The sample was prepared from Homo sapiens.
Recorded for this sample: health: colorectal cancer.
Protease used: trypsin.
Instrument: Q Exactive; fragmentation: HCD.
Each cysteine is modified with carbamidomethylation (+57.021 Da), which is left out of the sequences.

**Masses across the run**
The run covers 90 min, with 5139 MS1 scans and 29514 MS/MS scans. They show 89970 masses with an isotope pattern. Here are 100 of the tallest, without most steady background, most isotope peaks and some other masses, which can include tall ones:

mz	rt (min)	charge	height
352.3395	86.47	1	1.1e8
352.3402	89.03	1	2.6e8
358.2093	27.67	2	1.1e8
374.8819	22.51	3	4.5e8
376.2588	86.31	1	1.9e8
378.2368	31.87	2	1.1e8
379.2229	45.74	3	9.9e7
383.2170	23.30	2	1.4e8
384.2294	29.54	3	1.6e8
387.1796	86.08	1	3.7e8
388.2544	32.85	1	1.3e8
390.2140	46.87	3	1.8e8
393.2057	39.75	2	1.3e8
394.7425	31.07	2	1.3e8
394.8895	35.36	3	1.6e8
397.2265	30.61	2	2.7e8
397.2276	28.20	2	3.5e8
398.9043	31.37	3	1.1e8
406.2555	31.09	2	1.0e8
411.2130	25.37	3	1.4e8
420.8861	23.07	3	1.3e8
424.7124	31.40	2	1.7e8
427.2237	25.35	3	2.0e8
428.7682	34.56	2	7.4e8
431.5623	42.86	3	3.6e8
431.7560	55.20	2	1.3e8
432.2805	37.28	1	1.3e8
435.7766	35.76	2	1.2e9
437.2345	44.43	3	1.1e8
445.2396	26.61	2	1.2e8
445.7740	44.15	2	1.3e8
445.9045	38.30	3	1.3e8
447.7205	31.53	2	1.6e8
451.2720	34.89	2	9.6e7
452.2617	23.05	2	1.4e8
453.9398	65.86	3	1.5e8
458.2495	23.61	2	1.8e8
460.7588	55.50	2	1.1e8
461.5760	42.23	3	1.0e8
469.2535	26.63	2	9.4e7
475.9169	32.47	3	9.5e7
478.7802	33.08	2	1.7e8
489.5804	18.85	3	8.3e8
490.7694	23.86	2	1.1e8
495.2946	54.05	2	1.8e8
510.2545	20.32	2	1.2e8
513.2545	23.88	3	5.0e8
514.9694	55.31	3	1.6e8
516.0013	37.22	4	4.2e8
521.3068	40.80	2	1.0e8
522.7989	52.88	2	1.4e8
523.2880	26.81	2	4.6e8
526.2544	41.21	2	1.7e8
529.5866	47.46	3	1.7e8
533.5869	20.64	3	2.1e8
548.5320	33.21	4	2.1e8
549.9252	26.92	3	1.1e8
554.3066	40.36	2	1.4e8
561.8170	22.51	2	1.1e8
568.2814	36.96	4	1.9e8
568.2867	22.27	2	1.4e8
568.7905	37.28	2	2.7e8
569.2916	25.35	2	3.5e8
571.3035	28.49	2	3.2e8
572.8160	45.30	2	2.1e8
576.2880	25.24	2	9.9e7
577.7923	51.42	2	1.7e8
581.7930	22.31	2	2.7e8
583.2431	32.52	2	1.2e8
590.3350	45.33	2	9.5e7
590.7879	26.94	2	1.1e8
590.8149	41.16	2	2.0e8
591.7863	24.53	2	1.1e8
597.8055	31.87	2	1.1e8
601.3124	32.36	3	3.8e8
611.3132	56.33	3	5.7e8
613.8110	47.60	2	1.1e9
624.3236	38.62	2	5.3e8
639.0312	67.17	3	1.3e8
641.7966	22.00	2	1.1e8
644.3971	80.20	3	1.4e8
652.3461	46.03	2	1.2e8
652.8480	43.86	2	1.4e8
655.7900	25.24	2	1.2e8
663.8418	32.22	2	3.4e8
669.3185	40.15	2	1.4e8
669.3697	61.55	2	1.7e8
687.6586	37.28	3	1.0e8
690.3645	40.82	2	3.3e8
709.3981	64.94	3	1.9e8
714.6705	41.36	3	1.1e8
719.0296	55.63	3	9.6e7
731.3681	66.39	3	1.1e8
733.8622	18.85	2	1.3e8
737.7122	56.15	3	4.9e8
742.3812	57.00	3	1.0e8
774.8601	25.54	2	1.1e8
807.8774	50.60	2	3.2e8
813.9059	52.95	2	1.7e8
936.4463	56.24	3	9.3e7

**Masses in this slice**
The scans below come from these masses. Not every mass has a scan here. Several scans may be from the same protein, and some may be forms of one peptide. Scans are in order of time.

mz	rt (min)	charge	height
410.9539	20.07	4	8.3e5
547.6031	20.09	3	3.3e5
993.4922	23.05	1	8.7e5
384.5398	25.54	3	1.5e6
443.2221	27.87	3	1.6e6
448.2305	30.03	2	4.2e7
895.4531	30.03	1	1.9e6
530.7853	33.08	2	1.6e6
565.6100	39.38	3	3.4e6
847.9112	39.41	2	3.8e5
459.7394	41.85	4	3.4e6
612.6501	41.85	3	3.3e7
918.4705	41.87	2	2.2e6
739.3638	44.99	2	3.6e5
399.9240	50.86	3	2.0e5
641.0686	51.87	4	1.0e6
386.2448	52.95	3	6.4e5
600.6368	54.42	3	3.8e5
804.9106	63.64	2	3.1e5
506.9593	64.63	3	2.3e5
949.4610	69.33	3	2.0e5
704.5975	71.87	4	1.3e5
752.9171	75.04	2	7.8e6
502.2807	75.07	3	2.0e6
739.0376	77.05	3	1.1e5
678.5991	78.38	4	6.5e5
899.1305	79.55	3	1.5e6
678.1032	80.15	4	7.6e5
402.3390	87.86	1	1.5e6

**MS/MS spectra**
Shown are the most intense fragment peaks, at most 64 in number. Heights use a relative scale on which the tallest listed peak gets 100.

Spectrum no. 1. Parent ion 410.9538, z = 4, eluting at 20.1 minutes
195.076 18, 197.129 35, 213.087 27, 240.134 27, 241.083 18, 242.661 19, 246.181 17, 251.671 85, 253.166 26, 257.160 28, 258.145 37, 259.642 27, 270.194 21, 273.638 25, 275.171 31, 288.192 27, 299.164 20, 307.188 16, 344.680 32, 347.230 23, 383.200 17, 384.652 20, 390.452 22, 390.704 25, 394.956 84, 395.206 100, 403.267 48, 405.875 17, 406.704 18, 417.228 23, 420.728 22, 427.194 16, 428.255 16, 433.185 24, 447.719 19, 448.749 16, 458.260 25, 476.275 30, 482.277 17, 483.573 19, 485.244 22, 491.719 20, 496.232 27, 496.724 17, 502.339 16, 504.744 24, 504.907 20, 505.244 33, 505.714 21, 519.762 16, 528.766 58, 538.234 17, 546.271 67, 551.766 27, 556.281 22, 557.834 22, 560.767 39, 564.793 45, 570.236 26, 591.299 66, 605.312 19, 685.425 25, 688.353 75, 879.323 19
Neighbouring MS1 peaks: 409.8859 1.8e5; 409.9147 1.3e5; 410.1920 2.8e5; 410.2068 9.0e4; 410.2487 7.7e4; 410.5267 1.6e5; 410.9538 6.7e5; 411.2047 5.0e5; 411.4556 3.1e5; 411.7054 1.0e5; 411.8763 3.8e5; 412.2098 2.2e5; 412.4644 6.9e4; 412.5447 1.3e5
Assignments: 395.21 = p-CH4SO 4+ isotope, 251.67 = y4 2+, 394.96 = p-CH4SO 4+, 403.27 = y3, 258.15 = y2-NH3, 275.17 = y2, 257.16 = y2-H2O, 213.09 = a2, 570.24 = b9 2+, 505.71 = b8 2+, 384.65 = b6 2+, 241.08 = b2, 406.70 = p-NH3 4+, 428.26 = y7-H2O 2+, 502.34 = y4, 307.19 = y5-H2O 2+
Best hit: [Gln->pyro-Glu]-QEM[Oxidation]HKDLEEVKQK (prob. 0.99)
From: Apolipoprotein A-I (APOA1, P15497, Bos taurus), a common contaminant

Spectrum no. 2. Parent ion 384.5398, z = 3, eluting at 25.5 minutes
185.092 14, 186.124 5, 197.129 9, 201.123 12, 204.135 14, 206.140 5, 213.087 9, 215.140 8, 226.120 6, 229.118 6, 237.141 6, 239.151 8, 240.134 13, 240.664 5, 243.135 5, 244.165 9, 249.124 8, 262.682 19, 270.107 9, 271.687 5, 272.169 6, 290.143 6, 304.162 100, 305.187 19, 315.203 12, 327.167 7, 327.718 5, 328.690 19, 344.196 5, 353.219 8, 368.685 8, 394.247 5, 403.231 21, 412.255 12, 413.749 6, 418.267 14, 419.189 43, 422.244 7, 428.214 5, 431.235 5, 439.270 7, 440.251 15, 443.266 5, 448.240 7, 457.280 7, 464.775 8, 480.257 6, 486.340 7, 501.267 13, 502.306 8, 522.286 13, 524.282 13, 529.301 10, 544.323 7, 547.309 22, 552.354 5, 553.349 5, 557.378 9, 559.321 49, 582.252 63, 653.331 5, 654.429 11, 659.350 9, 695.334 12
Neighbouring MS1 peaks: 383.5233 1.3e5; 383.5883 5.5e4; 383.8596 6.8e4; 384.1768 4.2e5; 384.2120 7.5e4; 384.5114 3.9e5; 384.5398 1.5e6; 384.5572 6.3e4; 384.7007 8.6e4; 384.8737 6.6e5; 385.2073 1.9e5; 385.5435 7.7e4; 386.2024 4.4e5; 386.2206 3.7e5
Assignments: 304.16 = y2, 582.25 = y4, 419.19 = y3, 440.25 = b4-NH3, 240.13 = b2-NH3, 695.33 = y5, 239.15 = b2-H2O, 327.17 = b3-NH3, 439.27 = b4-H2O, 457.28 = b4, 552.35 = b5-H2O, 344.20 = b3
Best hit: QKSILYDER (prob. 0.99)
From: Proteasome subunit alpha type-2 (PSMA2, P25787)

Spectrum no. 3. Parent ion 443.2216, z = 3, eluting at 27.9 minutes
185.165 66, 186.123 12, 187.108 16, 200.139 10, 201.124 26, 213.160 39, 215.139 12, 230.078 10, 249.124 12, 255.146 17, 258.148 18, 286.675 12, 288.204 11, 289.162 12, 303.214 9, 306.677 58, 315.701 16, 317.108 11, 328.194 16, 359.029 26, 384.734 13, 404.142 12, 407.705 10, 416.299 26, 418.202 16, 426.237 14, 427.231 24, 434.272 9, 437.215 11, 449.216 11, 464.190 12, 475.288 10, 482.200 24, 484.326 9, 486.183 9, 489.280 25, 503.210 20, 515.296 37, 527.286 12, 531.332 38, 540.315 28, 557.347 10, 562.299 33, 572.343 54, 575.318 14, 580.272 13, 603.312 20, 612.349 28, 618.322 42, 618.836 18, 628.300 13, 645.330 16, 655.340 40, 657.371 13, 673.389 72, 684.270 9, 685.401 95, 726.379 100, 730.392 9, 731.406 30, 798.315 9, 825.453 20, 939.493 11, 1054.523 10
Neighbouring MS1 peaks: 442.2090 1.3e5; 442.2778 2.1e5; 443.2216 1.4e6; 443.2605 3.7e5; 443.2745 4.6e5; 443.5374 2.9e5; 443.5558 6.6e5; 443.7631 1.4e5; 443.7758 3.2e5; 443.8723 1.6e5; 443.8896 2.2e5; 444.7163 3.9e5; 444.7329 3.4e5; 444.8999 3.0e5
Assignments: 726.38 = y6, 655.34 = y5, 540.32 = y4, 427.23 = y3, 825.45 = y7, 503.21 = b5, 187.11 = b2, 939.49 = y8, 437.22 = p-H2O 3+, 1054.52 = y9, 486.18 = b5-NH3
Best hit: VSSDNVADLHE[Methyl]K (prob. 0.80)
From: Proteasome subunit beta type-5 (PSMB5, P28074), if the peptide is right

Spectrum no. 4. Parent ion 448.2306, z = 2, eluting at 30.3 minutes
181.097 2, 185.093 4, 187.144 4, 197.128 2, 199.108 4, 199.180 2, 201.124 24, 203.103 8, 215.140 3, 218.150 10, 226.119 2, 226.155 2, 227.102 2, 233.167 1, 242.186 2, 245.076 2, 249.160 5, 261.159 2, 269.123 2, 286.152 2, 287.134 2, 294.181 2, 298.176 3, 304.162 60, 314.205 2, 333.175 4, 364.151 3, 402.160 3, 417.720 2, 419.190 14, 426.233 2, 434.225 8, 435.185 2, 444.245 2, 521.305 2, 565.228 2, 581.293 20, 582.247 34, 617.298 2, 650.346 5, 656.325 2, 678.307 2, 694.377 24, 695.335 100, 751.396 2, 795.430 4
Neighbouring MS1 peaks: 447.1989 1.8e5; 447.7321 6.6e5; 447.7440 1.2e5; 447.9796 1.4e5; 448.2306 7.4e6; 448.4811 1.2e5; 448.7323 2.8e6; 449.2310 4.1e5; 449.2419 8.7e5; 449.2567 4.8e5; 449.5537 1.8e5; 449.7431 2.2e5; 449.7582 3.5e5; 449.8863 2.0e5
Compared with scan 2, the neutral mass is about 256.15 Da lighter. Recurring here: scan 2's y2, y3, y4 and y5. Moved by the same mass: that scan's b4 to 201.12 (b2 here).
Assignments: 695.34 = y5, 304.16 = y2, 582.25 = y4, 201.12 = b2, 419.19 = y3, 402.16 = y3-NH3, 287.13 = y2-NH3, 678.31 = y5-NH3, 245.08 = internal DE, 314.21 = b3, 286.15 = y2-H2O, 565.23 = y4-NH3
Best hit: SILYDER (prob. 0.99)
From: Proteasome subunit alpha type-2 (PSMA2, P25787)

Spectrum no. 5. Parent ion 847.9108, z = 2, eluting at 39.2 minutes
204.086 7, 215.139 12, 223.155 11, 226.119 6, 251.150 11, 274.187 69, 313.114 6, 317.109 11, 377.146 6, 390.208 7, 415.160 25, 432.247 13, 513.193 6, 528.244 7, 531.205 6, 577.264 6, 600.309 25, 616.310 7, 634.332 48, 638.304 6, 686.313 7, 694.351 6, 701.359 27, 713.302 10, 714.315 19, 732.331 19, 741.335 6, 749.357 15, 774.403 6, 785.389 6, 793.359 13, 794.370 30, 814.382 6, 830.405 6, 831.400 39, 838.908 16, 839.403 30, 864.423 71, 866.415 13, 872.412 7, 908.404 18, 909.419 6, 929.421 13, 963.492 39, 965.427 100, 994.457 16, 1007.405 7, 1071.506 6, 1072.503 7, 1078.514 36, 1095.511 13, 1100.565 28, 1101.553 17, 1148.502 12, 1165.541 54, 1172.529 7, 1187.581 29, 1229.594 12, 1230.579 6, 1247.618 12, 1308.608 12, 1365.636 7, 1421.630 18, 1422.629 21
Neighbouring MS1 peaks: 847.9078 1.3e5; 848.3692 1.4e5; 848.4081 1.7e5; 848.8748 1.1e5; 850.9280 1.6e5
Assignments: 864.42 = y7, 274.19 = y2, 831.40 = b8, 963.49 = y8, 839.40 = p-NH3 2+, 1187.58 = y10, 701.36 = y6, 600.31 = y5, 1422.63 = b13 isotope, 732.33 = b7, 714.32 = b7-H2O, 1421.63 = b13, 838.91 = p-H2O 2+, 994.46 = b9, 1095.51 = b10, 377.15 = b4-H2O, 694.35 = y12 2+, 577.26 = b6-H2O
Best hit: GSYSLSHVYTPNDVR (prob. 0.99)
From: Beta-hexosaminidase subunit beta (HEXB, P07686)

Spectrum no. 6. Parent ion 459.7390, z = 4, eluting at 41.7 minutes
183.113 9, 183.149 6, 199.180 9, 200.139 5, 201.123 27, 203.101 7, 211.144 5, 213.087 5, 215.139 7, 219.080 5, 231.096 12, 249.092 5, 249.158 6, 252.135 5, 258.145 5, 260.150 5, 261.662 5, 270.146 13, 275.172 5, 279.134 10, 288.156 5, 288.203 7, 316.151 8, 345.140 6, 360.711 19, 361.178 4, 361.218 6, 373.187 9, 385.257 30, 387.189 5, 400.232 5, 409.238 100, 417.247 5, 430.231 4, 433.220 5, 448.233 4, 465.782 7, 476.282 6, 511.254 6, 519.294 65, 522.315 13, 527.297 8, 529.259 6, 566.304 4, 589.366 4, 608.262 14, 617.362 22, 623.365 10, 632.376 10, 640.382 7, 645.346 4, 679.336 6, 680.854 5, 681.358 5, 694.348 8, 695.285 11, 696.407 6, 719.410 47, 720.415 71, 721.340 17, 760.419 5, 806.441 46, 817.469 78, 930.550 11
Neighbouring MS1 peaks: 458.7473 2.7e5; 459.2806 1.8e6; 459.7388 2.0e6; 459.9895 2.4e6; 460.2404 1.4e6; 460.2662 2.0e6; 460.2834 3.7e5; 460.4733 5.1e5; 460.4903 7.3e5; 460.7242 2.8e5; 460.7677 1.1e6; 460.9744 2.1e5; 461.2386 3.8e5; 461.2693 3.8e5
Assignments: 409.24 = y7 2+, 817.47 = y7, 720.42 = y6, 385.26 = y3, 360.71 = y6 2+, 522.32 = y4, 231.10 = internal TE, 930.55 = y8, 623.37 = y5, 316.15 = internal SDI, 288.20 = y2, 465.78 = y8 2+, 203.10 = internal TE-CO, 511.25 = b6-H2O, 529.26 = b6, 345.14 = b4, 183.15 = internal LP-CO, 261.66 = y4 2+, 387.19 = internal ASDI, 249.09 = internal M[Oxidation]T, 213.09 = internal TE-H2O, 681.36 = y12-NH3 2+, 433.22 = internal PPTH, 219.08 = internal AM[Oxidation], 211.14 = internal LP, 400.23 = y7-H2O 2+, 680.85 = y12-H2O 2+, 645.35 = y11-H2O 2+
Best hit: AASDIAM[Oxidation]TELPPTHPIR (prob. 0.99)
From: 14-3-3 protein epsilon (YWHAE, P62258)

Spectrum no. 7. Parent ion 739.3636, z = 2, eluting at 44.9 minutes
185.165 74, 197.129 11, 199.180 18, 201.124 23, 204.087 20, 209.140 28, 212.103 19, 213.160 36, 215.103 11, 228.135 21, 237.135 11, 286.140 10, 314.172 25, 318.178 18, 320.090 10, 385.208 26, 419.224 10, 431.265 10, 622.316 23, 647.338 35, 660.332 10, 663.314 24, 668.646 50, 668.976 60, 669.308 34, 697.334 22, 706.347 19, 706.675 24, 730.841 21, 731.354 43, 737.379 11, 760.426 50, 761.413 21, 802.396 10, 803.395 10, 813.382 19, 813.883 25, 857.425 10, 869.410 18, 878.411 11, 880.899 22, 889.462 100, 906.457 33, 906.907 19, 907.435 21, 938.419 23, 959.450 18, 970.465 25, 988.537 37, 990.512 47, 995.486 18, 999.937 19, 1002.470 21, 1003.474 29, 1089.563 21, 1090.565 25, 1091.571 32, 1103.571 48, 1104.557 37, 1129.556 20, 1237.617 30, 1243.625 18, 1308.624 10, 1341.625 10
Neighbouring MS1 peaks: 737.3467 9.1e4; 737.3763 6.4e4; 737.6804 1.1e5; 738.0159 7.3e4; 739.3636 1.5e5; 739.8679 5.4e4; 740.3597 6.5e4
Assignments: 889.46 = y7, 760.43 = y6, 1103.57 = y9, 988.54 = y8, 647.34 = y5, 730.84 = p-NH3 2+, 228.14 = b3, 813.38 = b8-H2O, 1243.63 = y11-CH4SO, 318.18 = y2, 320.09 = internal GM[Oxidation]D
Best hit: VAGM[Oxidation]DVELTVEE[Methyl]R (prob. 0.85)
From: 14-3-3 protein epsilon (YWHAE, P62258)

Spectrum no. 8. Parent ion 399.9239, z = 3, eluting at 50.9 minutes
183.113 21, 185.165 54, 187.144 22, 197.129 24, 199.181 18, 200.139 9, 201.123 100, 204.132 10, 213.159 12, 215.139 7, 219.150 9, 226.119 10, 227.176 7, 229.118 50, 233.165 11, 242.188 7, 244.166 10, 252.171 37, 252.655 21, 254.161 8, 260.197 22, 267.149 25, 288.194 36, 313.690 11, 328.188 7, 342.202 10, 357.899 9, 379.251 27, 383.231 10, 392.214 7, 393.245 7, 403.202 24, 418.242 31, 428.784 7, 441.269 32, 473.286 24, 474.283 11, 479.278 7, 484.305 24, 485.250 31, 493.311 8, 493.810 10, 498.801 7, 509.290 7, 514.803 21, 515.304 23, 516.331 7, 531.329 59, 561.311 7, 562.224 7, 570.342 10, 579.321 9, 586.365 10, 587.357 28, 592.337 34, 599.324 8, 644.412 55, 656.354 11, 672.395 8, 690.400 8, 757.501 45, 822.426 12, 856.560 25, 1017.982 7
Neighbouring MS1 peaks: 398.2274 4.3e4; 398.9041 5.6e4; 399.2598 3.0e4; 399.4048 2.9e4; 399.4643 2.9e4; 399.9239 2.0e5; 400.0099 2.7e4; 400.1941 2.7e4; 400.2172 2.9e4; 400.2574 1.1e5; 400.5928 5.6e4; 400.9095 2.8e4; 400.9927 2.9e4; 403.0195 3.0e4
Assignments: 531.33 = y4, 644.41 = y5, 185.17 = a2, 757.50 = y6, 441.27 = b4, 418.24 = y3, 379.25 = y6 2+, 856.56 = y7, 484.31 = y8-H2O 2+, 213.16 = b2, 493.81 = y8 2+ isotope, 342.20 = b3, 493.31 = y8 2+, 428.78 = y7 2+, 328.19 = internal VEV
Best hit: IVEVLLIKDR (prob. 0.99)
From: RNA binding motif protein, X-linked-like-1 (RBMXL1, Q96E39)

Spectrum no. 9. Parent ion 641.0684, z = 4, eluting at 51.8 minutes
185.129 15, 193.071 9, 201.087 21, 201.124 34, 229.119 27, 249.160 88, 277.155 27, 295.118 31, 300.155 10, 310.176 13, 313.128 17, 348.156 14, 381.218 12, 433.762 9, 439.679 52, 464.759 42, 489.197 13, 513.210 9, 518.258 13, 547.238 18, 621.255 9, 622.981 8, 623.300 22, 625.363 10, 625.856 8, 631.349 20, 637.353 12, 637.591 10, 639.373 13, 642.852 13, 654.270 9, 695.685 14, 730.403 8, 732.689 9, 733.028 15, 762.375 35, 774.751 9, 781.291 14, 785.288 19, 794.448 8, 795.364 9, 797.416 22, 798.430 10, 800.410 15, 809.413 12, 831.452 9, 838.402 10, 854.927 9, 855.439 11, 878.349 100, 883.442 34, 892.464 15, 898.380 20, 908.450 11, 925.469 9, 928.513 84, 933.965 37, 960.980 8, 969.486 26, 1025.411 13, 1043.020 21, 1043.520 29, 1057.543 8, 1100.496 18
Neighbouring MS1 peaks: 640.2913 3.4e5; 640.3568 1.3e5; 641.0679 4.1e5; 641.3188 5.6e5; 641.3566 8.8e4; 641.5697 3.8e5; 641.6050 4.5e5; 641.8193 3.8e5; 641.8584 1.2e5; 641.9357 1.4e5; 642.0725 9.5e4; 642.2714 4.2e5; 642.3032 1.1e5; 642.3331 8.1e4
Assignments: 249.16 = a2, 933.97 = y17 2+, 762.38 = y21 3+, 883.44 = y16 2+, 1043.52 = y19 2+ isotope, 277.16 = b2, 969.49 = y18 2+, 797.42 = y14 2+, 1043.02 = y19 2+, 695.69 = y19 3+, 348.16 = internal AEF, 310.18 = y2, 381.22 = y3, 854.93 = y15 2+, 622.98 = y17 3+, 794.45 = y7, 960.98 = y18-NH3 2+
Best hit: YLAEFATGN[Deamidated]DRKEAAENSLVAYK (prob. 0.85)
From: 14-3-3 protein epsilon (YWHAE, P62258)

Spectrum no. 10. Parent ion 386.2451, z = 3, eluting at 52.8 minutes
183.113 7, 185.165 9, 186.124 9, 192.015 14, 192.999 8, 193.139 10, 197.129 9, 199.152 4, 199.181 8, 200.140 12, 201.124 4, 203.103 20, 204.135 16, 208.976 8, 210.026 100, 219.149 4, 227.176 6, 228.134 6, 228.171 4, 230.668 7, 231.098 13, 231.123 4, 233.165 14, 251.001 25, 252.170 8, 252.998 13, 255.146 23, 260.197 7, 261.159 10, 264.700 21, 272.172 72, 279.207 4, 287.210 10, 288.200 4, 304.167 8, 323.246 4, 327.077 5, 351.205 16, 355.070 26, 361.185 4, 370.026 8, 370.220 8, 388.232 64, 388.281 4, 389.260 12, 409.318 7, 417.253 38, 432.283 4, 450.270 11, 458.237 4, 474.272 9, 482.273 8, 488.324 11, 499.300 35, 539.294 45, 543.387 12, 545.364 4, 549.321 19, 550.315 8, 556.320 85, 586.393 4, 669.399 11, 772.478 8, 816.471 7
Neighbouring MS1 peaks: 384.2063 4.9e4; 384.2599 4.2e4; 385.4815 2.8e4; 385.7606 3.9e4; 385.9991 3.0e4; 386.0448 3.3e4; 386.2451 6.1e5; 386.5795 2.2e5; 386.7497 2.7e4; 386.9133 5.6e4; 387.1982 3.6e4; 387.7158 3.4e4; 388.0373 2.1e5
Assignments: 556.32 = y5, 272.17 = y2, 539.29 = y5-NH3, 499.30 = y4, 255.15 = y2-NH3, 669.40 = y6, 488.32 = b4, 482.27 = y4-NH3, 772.48 = b7, 816.47 = y7, 323.25 = b3-H2O, 228.17 = b2
Best hit: VKLFIGNLPR (prob. 0.99)
From: RNA-binding protein 4 (RBM4, Q9BWF3) (or a close relative)

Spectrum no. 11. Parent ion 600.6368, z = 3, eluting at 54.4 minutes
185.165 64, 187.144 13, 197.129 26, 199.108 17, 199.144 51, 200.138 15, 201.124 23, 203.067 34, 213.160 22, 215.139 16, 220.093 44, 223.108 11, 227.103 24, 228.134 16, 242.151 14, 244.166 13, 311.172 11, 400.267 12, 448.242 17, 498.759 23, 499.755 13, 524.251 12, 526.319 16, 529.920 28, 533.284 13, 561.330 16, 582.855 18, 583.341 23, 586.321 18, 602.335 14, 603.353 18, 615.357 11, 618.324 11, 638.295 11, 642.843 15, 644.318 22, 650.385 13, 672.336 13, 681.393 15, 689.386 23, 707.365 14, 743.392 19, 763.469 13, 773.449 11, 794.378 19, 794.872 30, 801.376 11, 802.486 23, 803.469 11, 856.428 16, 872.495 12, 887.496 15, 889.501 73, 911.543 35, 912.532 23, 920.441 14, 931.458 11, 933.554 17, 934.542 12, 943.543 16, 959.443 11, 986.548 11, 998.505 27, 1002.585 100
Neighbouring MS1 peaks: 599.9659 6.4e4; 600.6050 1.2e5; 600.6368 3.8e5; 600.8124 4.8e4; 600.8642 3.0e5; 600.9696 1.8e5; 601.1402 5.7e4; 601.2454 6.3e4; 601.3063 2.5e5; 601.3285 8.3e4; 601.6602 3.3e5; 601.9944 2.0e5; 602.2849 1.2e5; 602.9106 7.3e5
Assignments: no ion series assigned
Best hit: unknown

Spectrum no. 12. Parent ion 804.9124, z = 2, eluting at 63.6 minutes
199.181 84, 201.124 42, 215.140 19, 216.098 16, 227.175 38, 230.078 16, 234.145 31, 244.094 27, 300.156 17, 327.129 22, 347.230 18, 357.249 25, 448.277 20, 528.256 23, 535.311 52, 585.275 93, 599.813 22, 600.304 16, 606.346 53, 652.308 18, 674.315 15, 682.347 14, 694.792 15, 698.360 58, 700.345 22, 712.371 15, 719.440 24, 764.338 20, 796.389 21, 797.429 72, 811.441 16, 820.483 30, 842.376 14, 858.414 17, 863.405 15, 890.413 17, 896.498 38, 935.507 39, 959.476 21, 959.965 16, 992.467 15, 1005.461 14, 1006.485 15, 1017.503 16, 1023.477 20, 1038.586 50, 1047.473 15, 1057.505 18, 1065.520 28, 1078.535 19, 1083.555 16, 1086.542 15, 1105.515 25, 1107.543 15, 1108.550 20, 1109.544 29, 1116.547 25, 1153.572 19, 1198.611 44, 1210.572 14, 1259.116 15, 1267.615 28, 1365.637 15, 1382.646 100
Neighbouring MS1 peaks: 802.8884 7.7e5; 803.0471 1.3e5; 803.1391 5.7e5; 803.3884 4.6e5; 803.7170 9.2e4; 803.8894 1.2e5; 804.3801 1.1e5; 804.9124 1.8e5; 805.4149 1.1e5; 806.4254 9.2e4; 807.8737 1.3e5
Assignments: 1382.65 = y12, 199.18 = a2, 606.35 = y6, 535.31 = y5, 935.51 = y9, 227.18 = b2, 234.15 = y2, 820.48 = y8, 1267.62 = y11, 448.28 = y4, 1153.57 = y10, 347.23 = y3, 674.32 = b5
Best hit: LLDNW[Dioxidation]DTLASTLSK (prob. 0.90)
From: Apolipoprotein A-I (APOA1, P15497, Bos taurus), a common contaminant

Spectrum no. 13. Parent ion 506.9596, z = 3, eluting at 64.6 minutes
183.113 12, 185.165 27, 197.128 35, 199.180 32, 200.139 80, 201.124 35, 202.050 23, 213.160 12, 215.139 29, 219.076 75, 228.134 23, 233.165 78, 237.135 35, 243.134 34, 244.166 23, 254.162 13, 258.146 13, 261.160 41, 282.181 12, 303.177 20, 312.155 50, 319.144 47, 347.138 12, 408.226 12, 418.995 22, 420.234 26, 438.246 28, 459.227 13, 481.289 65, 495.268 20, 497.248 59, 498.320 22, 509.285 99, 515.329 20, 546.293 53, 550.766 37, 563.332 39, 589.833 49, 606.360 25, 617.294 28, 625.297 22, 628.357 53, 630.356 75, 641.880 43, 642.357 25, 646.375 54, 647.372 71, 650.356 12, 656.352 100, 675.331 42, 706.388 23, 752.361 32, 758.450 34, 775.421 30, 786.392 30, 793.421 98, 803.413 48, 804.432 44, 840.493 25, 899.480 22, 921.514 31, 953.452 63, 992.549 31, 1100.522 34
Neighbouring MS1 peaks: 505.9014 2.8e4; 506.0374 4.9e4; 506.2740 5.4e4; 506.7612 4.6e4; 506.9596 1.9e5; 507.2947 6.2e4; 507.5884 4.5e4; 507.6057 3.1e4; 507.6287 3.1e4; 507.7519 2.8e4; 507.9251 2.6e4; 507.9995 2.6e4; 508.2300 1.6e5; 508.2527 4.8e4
Assignments: 200.14 = a2, 630.36 = y6, 646.38 = y12 2+, 628.36 = b12-H2O 2+, 589.83 = y11 2+, 758.45 = y7, 921.51 = y8, 992.55 = y9, 228.13 = b2, 515.33 = y5, 303.18 = y3
Best hit: NLLSVAYKN[Deamidated]VIGAR (prob. 0.99)
From: 14-3-3 protein epsilon (YWHAE, P62258)

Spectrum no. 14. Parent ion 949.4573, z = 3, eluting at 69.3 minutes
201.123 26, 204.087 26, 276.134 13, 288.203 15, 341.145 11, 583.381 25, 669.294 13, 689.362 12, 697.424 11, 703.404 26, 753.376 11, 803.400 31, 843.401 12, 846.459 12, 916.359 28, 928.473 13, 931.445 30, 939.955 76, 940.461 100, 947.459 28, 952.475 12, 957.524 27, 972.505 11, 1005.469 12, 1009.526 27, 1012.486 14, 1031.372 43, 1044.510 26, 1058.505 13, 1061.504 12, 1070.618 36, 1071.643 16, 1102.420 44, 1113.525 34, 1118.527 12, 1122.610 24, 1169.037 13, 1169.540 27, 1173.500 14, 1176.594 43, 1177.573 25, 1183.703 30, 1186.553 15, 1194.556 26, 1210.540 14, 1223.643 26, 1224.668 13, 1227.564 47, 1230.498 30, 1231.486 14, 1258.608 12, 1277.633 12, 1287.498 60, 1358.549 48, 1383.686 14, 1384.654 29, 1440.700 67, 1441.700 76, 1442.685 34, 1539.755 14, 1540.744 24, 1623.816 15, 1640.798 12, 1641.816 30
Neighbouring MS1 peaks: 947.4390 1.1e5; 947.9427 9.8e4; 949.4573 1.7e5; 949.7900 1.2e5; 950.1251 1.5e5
Assignments: 1287.50 = y11, 1358.55 = y12, 1102.42 = y8, 1031.37 = y7, 1070.62 = b9, 1230.50 = y10, 1183.70 = b10, 916.36 = y6, 957.52 = b8, 583.38 = b5, 669.29 = y4, 697.42 = b6
Best hit: KVIEINPYLLGTM[Oxidation]AGGAADCSFW[Dioxidation]ER (prob. 0.85)
From: Proteasome subunit beta type-5 (PSMB5, P28074)

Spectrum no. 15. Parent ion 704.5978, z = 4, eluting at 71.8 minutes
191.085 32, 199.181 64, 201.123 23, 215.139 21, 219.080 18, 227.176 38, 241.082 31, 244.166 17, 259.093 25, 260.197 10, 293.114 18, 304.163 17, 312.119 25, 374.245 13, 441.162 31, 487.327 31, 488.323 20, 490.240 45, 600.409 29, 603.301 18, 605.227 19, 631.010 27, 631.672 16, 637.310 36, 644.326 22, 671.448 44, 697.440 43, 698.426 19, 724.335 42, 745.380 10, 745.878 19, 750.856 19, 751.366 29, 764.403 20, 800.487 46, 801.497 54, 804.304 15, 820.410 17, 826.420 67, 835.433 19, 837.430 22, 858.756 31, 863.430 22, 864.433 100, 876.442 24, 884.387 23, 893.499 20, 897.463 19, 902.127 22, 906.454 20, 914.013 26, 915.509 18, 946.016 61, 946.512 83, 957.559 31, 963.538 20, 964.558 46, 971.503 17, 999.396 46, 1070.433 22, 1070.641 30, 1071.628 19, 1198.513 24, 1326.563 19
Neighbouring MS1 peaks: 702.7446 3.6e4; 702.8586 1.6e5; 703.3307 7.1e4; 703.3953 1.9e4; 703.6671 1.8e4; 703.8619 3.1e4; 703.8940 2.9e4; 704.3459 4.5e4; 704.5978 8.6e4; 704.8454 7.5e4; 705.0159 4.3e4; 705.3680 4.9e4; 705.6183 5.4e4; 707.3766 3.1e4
Assignments: 999.40 = y7, 490.24 = y3, 697.44 = b6, 724.34 = y5, 637.31 = y4, 957.56 = b8, 1070.64 = b9, 1198.51 = y10, 884.39 = y6, 1070.43 = y8, 1326.56 = y12, 304.16 = y2
Best hit: KVIEINPYLLGTM[Oxidation]AGGAADCSFWER with an M+1 precursor (prob. 0.90)
From: Proteasome subunit beta type-5 (PSMB5, P28074)

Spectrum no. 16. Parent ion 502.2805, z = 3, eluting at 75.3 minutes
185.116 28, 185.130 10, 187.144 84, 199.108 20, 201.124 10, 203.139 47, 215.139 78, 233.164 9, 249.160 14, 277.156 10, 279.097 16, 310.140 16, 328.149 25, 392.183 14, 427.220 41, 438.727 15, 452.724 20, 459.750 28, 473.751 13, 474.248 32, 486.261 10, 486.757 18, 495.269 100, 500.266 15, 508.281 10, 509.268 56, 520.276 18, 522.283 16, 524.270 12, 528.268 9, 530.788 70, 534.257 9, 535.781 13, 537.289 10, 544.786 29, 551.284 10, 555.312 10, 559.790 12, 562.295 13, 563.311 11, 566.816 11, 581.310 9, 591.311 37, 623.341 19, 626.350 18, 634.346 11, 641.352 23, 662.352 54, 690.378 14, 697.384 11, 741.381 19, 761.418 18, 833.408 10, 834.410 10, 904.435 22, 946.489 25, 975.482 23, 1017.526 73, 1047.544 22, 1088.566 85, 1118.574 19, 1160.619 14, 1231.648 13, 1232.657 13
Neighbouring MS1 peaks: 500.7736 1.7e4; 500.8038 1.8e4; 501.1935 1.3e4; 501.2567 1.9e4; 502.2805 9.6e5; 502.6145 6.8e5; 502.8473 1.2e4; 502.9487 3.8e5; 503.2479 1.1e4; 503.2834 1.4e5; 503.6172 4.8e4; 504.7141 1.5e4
Assignments: 187.14 = a2, 215.14 = b2, 203.14 = y2, 641.35 = b6, 1047.54 = b9, 623.34 = b6-H2O, 1160.62 = b10, 1232.66 = b11 isotope, 1231.65 = b11, 524.27 = b9 2+, 185.13 = y2-H2O
Best hit: LTPTEVKDYLAAIA (prob. 0.90)
From: Proteasome subunit alpha type-2 (PSMA2, P25787)

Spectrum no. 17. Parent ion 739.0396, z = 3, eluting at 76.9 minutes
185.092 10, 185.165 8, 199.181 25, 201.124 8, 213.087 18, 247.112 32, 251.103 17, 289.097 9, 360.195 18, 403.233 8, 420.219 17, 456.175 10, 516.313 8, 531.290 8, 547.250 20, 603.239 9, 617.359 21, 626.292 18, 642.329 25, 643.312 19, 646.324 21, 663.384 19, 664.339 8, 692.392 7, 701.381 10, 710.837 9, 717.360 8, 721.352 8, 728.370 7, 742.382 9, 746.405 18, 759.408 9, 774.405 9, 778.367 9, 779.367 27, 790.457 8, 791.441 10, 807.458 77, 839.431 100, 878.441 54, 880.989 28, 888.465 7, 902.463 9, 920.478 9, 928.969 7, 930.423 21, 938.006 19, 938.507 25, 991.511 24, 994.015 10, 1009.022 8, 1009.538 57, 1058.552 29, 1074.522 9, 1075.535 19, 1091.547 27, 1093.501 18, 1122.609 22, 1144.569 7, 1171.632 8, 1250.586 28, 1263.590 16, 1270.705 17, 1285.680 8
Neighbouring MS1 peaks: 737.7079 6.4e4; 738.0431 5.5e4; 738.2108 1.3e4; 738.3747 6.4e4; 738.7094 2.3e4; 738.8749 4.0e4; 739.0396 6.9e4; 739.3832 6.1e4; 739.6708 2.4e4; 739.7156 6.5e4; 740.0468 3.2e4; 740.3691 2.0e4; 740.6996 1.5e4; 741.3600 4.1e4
Assignments: 839.43 = y7, 1009.54 = y9, 247.11 = b2, 642.33 = b6, 991.51 = y9-H2O, 1122.61 = y10, 930.42 = b8, 643.31 = y5, 1093.50 = b9, 626.29 = y5-NH3, 360.20 = b3, 420.22 = y7 2+, 1263.59 = b11, 742.38 = y6, 1285.68 = y11
Best hit: VM[Oxidation]LPGQCQYLGLPVADYFK (prob. 0.99)
From: ERI1 exoribonuclease 3 (ERI3, O43414)

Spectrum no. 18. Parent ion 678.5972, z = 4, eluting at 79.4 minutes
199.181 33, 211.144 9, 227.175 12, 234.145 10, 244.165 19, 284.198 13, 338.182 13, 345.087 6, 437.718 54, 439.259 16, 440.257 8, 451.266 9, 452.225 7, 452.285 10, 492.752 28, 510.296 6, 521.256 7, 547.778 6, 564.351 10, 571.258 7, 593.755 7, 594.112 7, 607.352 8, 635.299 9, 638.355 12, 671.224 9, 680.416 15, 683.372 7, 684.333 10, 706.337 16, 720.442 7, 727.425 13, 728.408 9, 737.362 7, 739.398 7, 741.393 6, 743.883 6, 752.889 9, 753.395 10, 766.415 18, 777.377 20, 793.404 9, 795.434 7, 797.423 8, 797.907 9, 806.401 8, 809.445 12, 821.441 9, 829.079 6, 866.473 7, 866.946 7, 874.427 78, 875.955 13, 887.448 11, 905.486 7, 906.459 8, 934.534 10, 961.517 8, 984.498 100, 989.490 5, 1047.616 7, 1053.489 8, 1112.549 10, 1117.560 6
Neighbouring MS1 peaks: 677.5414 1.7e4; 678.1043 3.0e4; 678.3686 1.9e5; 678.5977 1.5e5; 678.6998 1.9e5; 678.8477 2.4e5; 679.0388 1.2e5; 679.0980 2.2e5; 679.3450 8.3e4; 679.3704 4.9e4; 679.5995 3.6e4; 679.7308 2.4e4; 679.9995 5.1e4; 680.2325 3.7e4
Assignments: no ion series assigned
Best hit: no peptide assigned

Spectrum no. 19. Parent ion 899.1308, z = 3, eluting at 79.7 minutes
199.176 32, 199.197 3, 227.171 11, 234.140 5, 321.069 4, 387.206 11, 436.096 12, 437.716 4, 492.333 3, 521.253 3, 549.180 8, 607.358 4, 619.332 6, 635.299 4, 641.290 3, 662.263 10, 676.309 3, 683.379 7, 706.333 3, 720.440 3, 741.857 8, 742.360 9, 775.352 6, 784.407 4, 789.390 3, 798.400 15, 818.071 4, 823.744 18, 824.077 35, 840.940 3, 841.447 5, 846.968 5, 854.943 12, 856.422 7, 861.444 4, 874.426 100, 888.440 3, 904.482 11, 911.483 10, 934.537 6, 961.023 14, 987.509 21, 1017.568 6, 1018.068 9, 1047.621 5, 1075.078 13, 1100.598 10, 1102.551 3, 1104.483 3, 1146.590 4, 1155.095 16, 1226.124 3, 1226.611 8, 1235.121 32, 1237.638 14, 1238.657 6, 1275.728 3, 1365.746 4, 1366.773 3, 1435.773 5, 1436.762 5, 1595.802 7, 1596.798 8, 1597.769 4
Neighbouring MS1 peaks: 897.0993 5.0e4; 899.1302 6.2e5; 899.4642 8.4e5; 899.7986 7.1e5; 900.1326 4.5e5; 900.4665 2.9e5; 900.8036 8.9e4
Assignments: 874.43 = y9, 824.08 = y22 3+ isotope, 1235.12 = y22 2+, 987.51 = y10, 823.74 = y22 3+, 1155.10 = y21 2+, 798.40 = b13 2+, 961.02 = y18 2+, 1075.08 = y20 2+, 436.10 = internal CCD, 854.94 = b14 2+, 387.21 = b3, 904.48 = y17 2+, 1100.60 = y11, 911.48 = b15 2+, 662.26 = b5, 1018.07 = y19 2+ isotope, 549.18 = internal ICCD, 1596.80 = b13 isotope, 1595.80 = b13, 856.42 = y9-H2O, 683.38 = y13 2+, 1017.57 = y19 2+, 775.35 = b6, 619.33 = y12 2+, 846.97 = y16 2+, 1365.75 = y13, 321.07 = internal CC, 1146.59 = y21-NH3 2+, 635.30 = y6, 437.72 = y9 2+, 888.44 = b7, 521.25 = y5, 789.39 = b13-H2O 2+, 706.33 = y7, 492.33 = internal KHLI
Best hit: LICCDILDVLDKHLIPAANTGESK (prob. 0.99)
From: 14-3-3 protein epsilon (YWHAE, P62258)

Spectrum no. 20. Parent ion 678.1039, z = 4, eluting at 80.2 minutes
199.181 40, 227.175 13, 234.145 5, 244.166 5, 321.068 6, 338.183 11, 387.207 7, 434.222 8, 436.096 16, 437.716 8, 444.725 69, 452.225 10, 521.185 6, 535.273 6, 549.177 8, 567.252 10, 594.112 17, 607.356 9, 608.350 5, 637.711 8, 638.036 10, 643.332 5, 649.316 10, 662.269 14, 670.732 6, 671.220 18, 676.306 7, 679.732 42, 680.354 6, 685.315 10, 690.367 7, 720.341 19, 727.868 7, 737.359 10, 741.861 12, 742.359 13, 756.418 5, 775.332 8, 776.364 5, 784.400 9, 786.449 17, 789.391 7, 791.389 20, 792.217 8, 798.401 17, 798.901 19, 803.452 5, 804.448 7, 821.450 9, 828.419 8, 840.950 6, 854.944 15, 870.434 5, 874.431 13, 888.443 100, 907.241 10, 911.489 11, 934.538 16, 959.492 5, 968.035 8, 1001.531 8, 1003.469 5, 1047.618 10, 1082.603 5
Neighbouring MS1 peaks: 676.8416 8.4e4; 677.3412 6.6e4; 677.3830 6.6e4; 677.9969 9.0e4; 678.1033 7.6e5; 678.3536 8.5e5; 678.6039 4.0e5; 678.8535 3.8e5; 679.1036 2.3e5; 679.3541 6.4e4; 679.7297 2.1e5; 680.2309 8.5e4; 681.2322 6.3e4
Relative to scan 19, the neutral mass is about 14.02 Da heavier. Recurring here: that scan's b3, b5, b7, b13 2+, b14 2+ and b15 2+. Shifted by that mass, divided by the ion's charge: scan 19's y5 to 535.27, y6 to 649.32, y9 2+ to 444.73, y10 to 1001.53, y18 2+ to 968.04.
Assignments: 888.44 = b7, 444.73 = y9 2+, 199.18 = a2, 791.39 = y8, 798.90 = b13 2+ isotope, 798.40 = b13 2+, 436.10 = internal CCD, 854.94 = b14 2+, 662.27 = b5, 227.18 = b2, 911.49 = b15 2+, 649.32 = y6, 549.18 = internal ICCD, 828.42 = y22 3+, 1001.53 = y10, 434.22 = y4, 968.04 = y18 2+, 387.21 = b3, 804.45 = y15 2+, 789.39 = b13-H2O 2+, 535.27 = y5, 321.07 = internal CC, 234.15 = y2, 870.43 = b7-H2O, 1003.47 = b8
Best hit: LICCDILDVLDKHLIPAANTGE[Methyl]SK (prob. 0.85)
From: 14-3-3 protein epsilon (YWHAE, P62258)

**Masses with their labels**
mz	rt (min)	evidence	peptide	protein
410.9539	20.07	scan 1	[Gln->pyro-Glu]-QEM[Oxidation]HKDLEEVKQK	APOA1 of Bos taurus, a contaminant
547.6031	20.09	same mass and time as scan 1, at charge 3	[Gln->pyro-Glu]-QEM[Oxidation]HKDLEEVKQK	APOA1 of Bos taurus, a contaminant
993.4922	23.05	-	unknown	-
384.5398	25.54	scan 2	QKSILYDER	PSMA2
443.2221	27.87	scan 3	VSSDNVADLHE[Methyl]K (uncertain)	PSMB5, if the peptide is right
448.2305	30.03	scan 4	SILYDER	PSMA2
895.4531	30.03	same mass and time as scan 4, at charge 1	SILYDER	PSMA2
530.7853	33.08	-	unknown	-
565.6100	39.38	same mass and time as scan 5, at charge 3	GSYSLSHVYTPNDVR	HEXB
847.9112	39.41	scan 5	GSYSLSHVYTPNDVR	HEXB
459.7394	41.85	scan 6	AASDIAM[Oxidation]TELPPTHPIR	YWHAE
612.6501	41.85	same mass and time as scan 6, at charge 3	AASDIAM[Oxidation]TELPPTHPIR	YWHAE
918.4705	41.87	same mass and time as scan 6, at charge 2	AASDIAM[Oxidation]TELPPTHPIR	YWHAE
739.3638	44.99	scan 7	VAGM[Oxidation]DVELTVEE[Methyl]R	YWHAE
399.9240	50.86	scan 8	IVEVLLIKDR	RBMXL1
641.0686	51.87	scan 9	YLAEFATGN[Deamidated]DRKEAAENSLVAYK	YWHAE
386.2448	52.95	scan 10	VKLFIGNLPR	RBM4 (or a close relative)
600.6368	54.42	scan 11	unknown	-
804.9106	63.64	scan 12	LLDNW[Dioxidation]DTLASTLSK	APOA1 of Bos taurus, a contaminant
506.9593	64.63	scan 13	NLLSVAYKN[Deamidated]VIGAR	YWHAE
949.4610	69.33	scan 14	KVIEINPYLLGTM[Oxidation]AGGAADCSFW[Dioxidation]ER	PSMB5
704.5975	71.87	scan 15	KVIEINPYLLGTM[Oxidation]AGGAADCSFWER with an M+1 precursor	PSMB5
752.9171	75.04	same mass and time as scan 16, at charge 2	LTPTEVKDYLAAIA	PSMA2
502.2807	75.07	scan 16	LTPTEVKDYLAAIA	PSMA2
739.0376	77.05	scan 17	VM[Oxidation]LPGQCQYLGLPVADYFK	ERI3
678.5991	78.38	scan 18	unknown	-
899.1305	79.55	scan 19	LICCDILDVLDKHLIPAANTGESK	YWHAE
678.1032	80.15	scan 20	LICCDILDVLDKHLIPAANTGE[Methyl]SK	YWHAE
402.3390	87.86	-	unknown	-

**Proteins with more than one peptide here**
- Scans 1 and 12: 2 peptides of Apolipoprotein A-I (APOA1, P15497, Bos taurus), a common contaminant. These scans cover residues 69-82 and 107-119 of its 265 residues.
- Scans 2, 4 and 16: 3 peptides of Proteasome subunit alpha type-2 (PSMA2, P25787). These scans cover residues 52-60 and 221-234 of its 234 residues.
- Scans 6, 7, 9, 13, 19 and 20: 5 peptides of 14-3-3 protein epsilon (YWHAE, P62258). These scans cover residues 30-56, 95-118 and 131-170 of its 255 residues.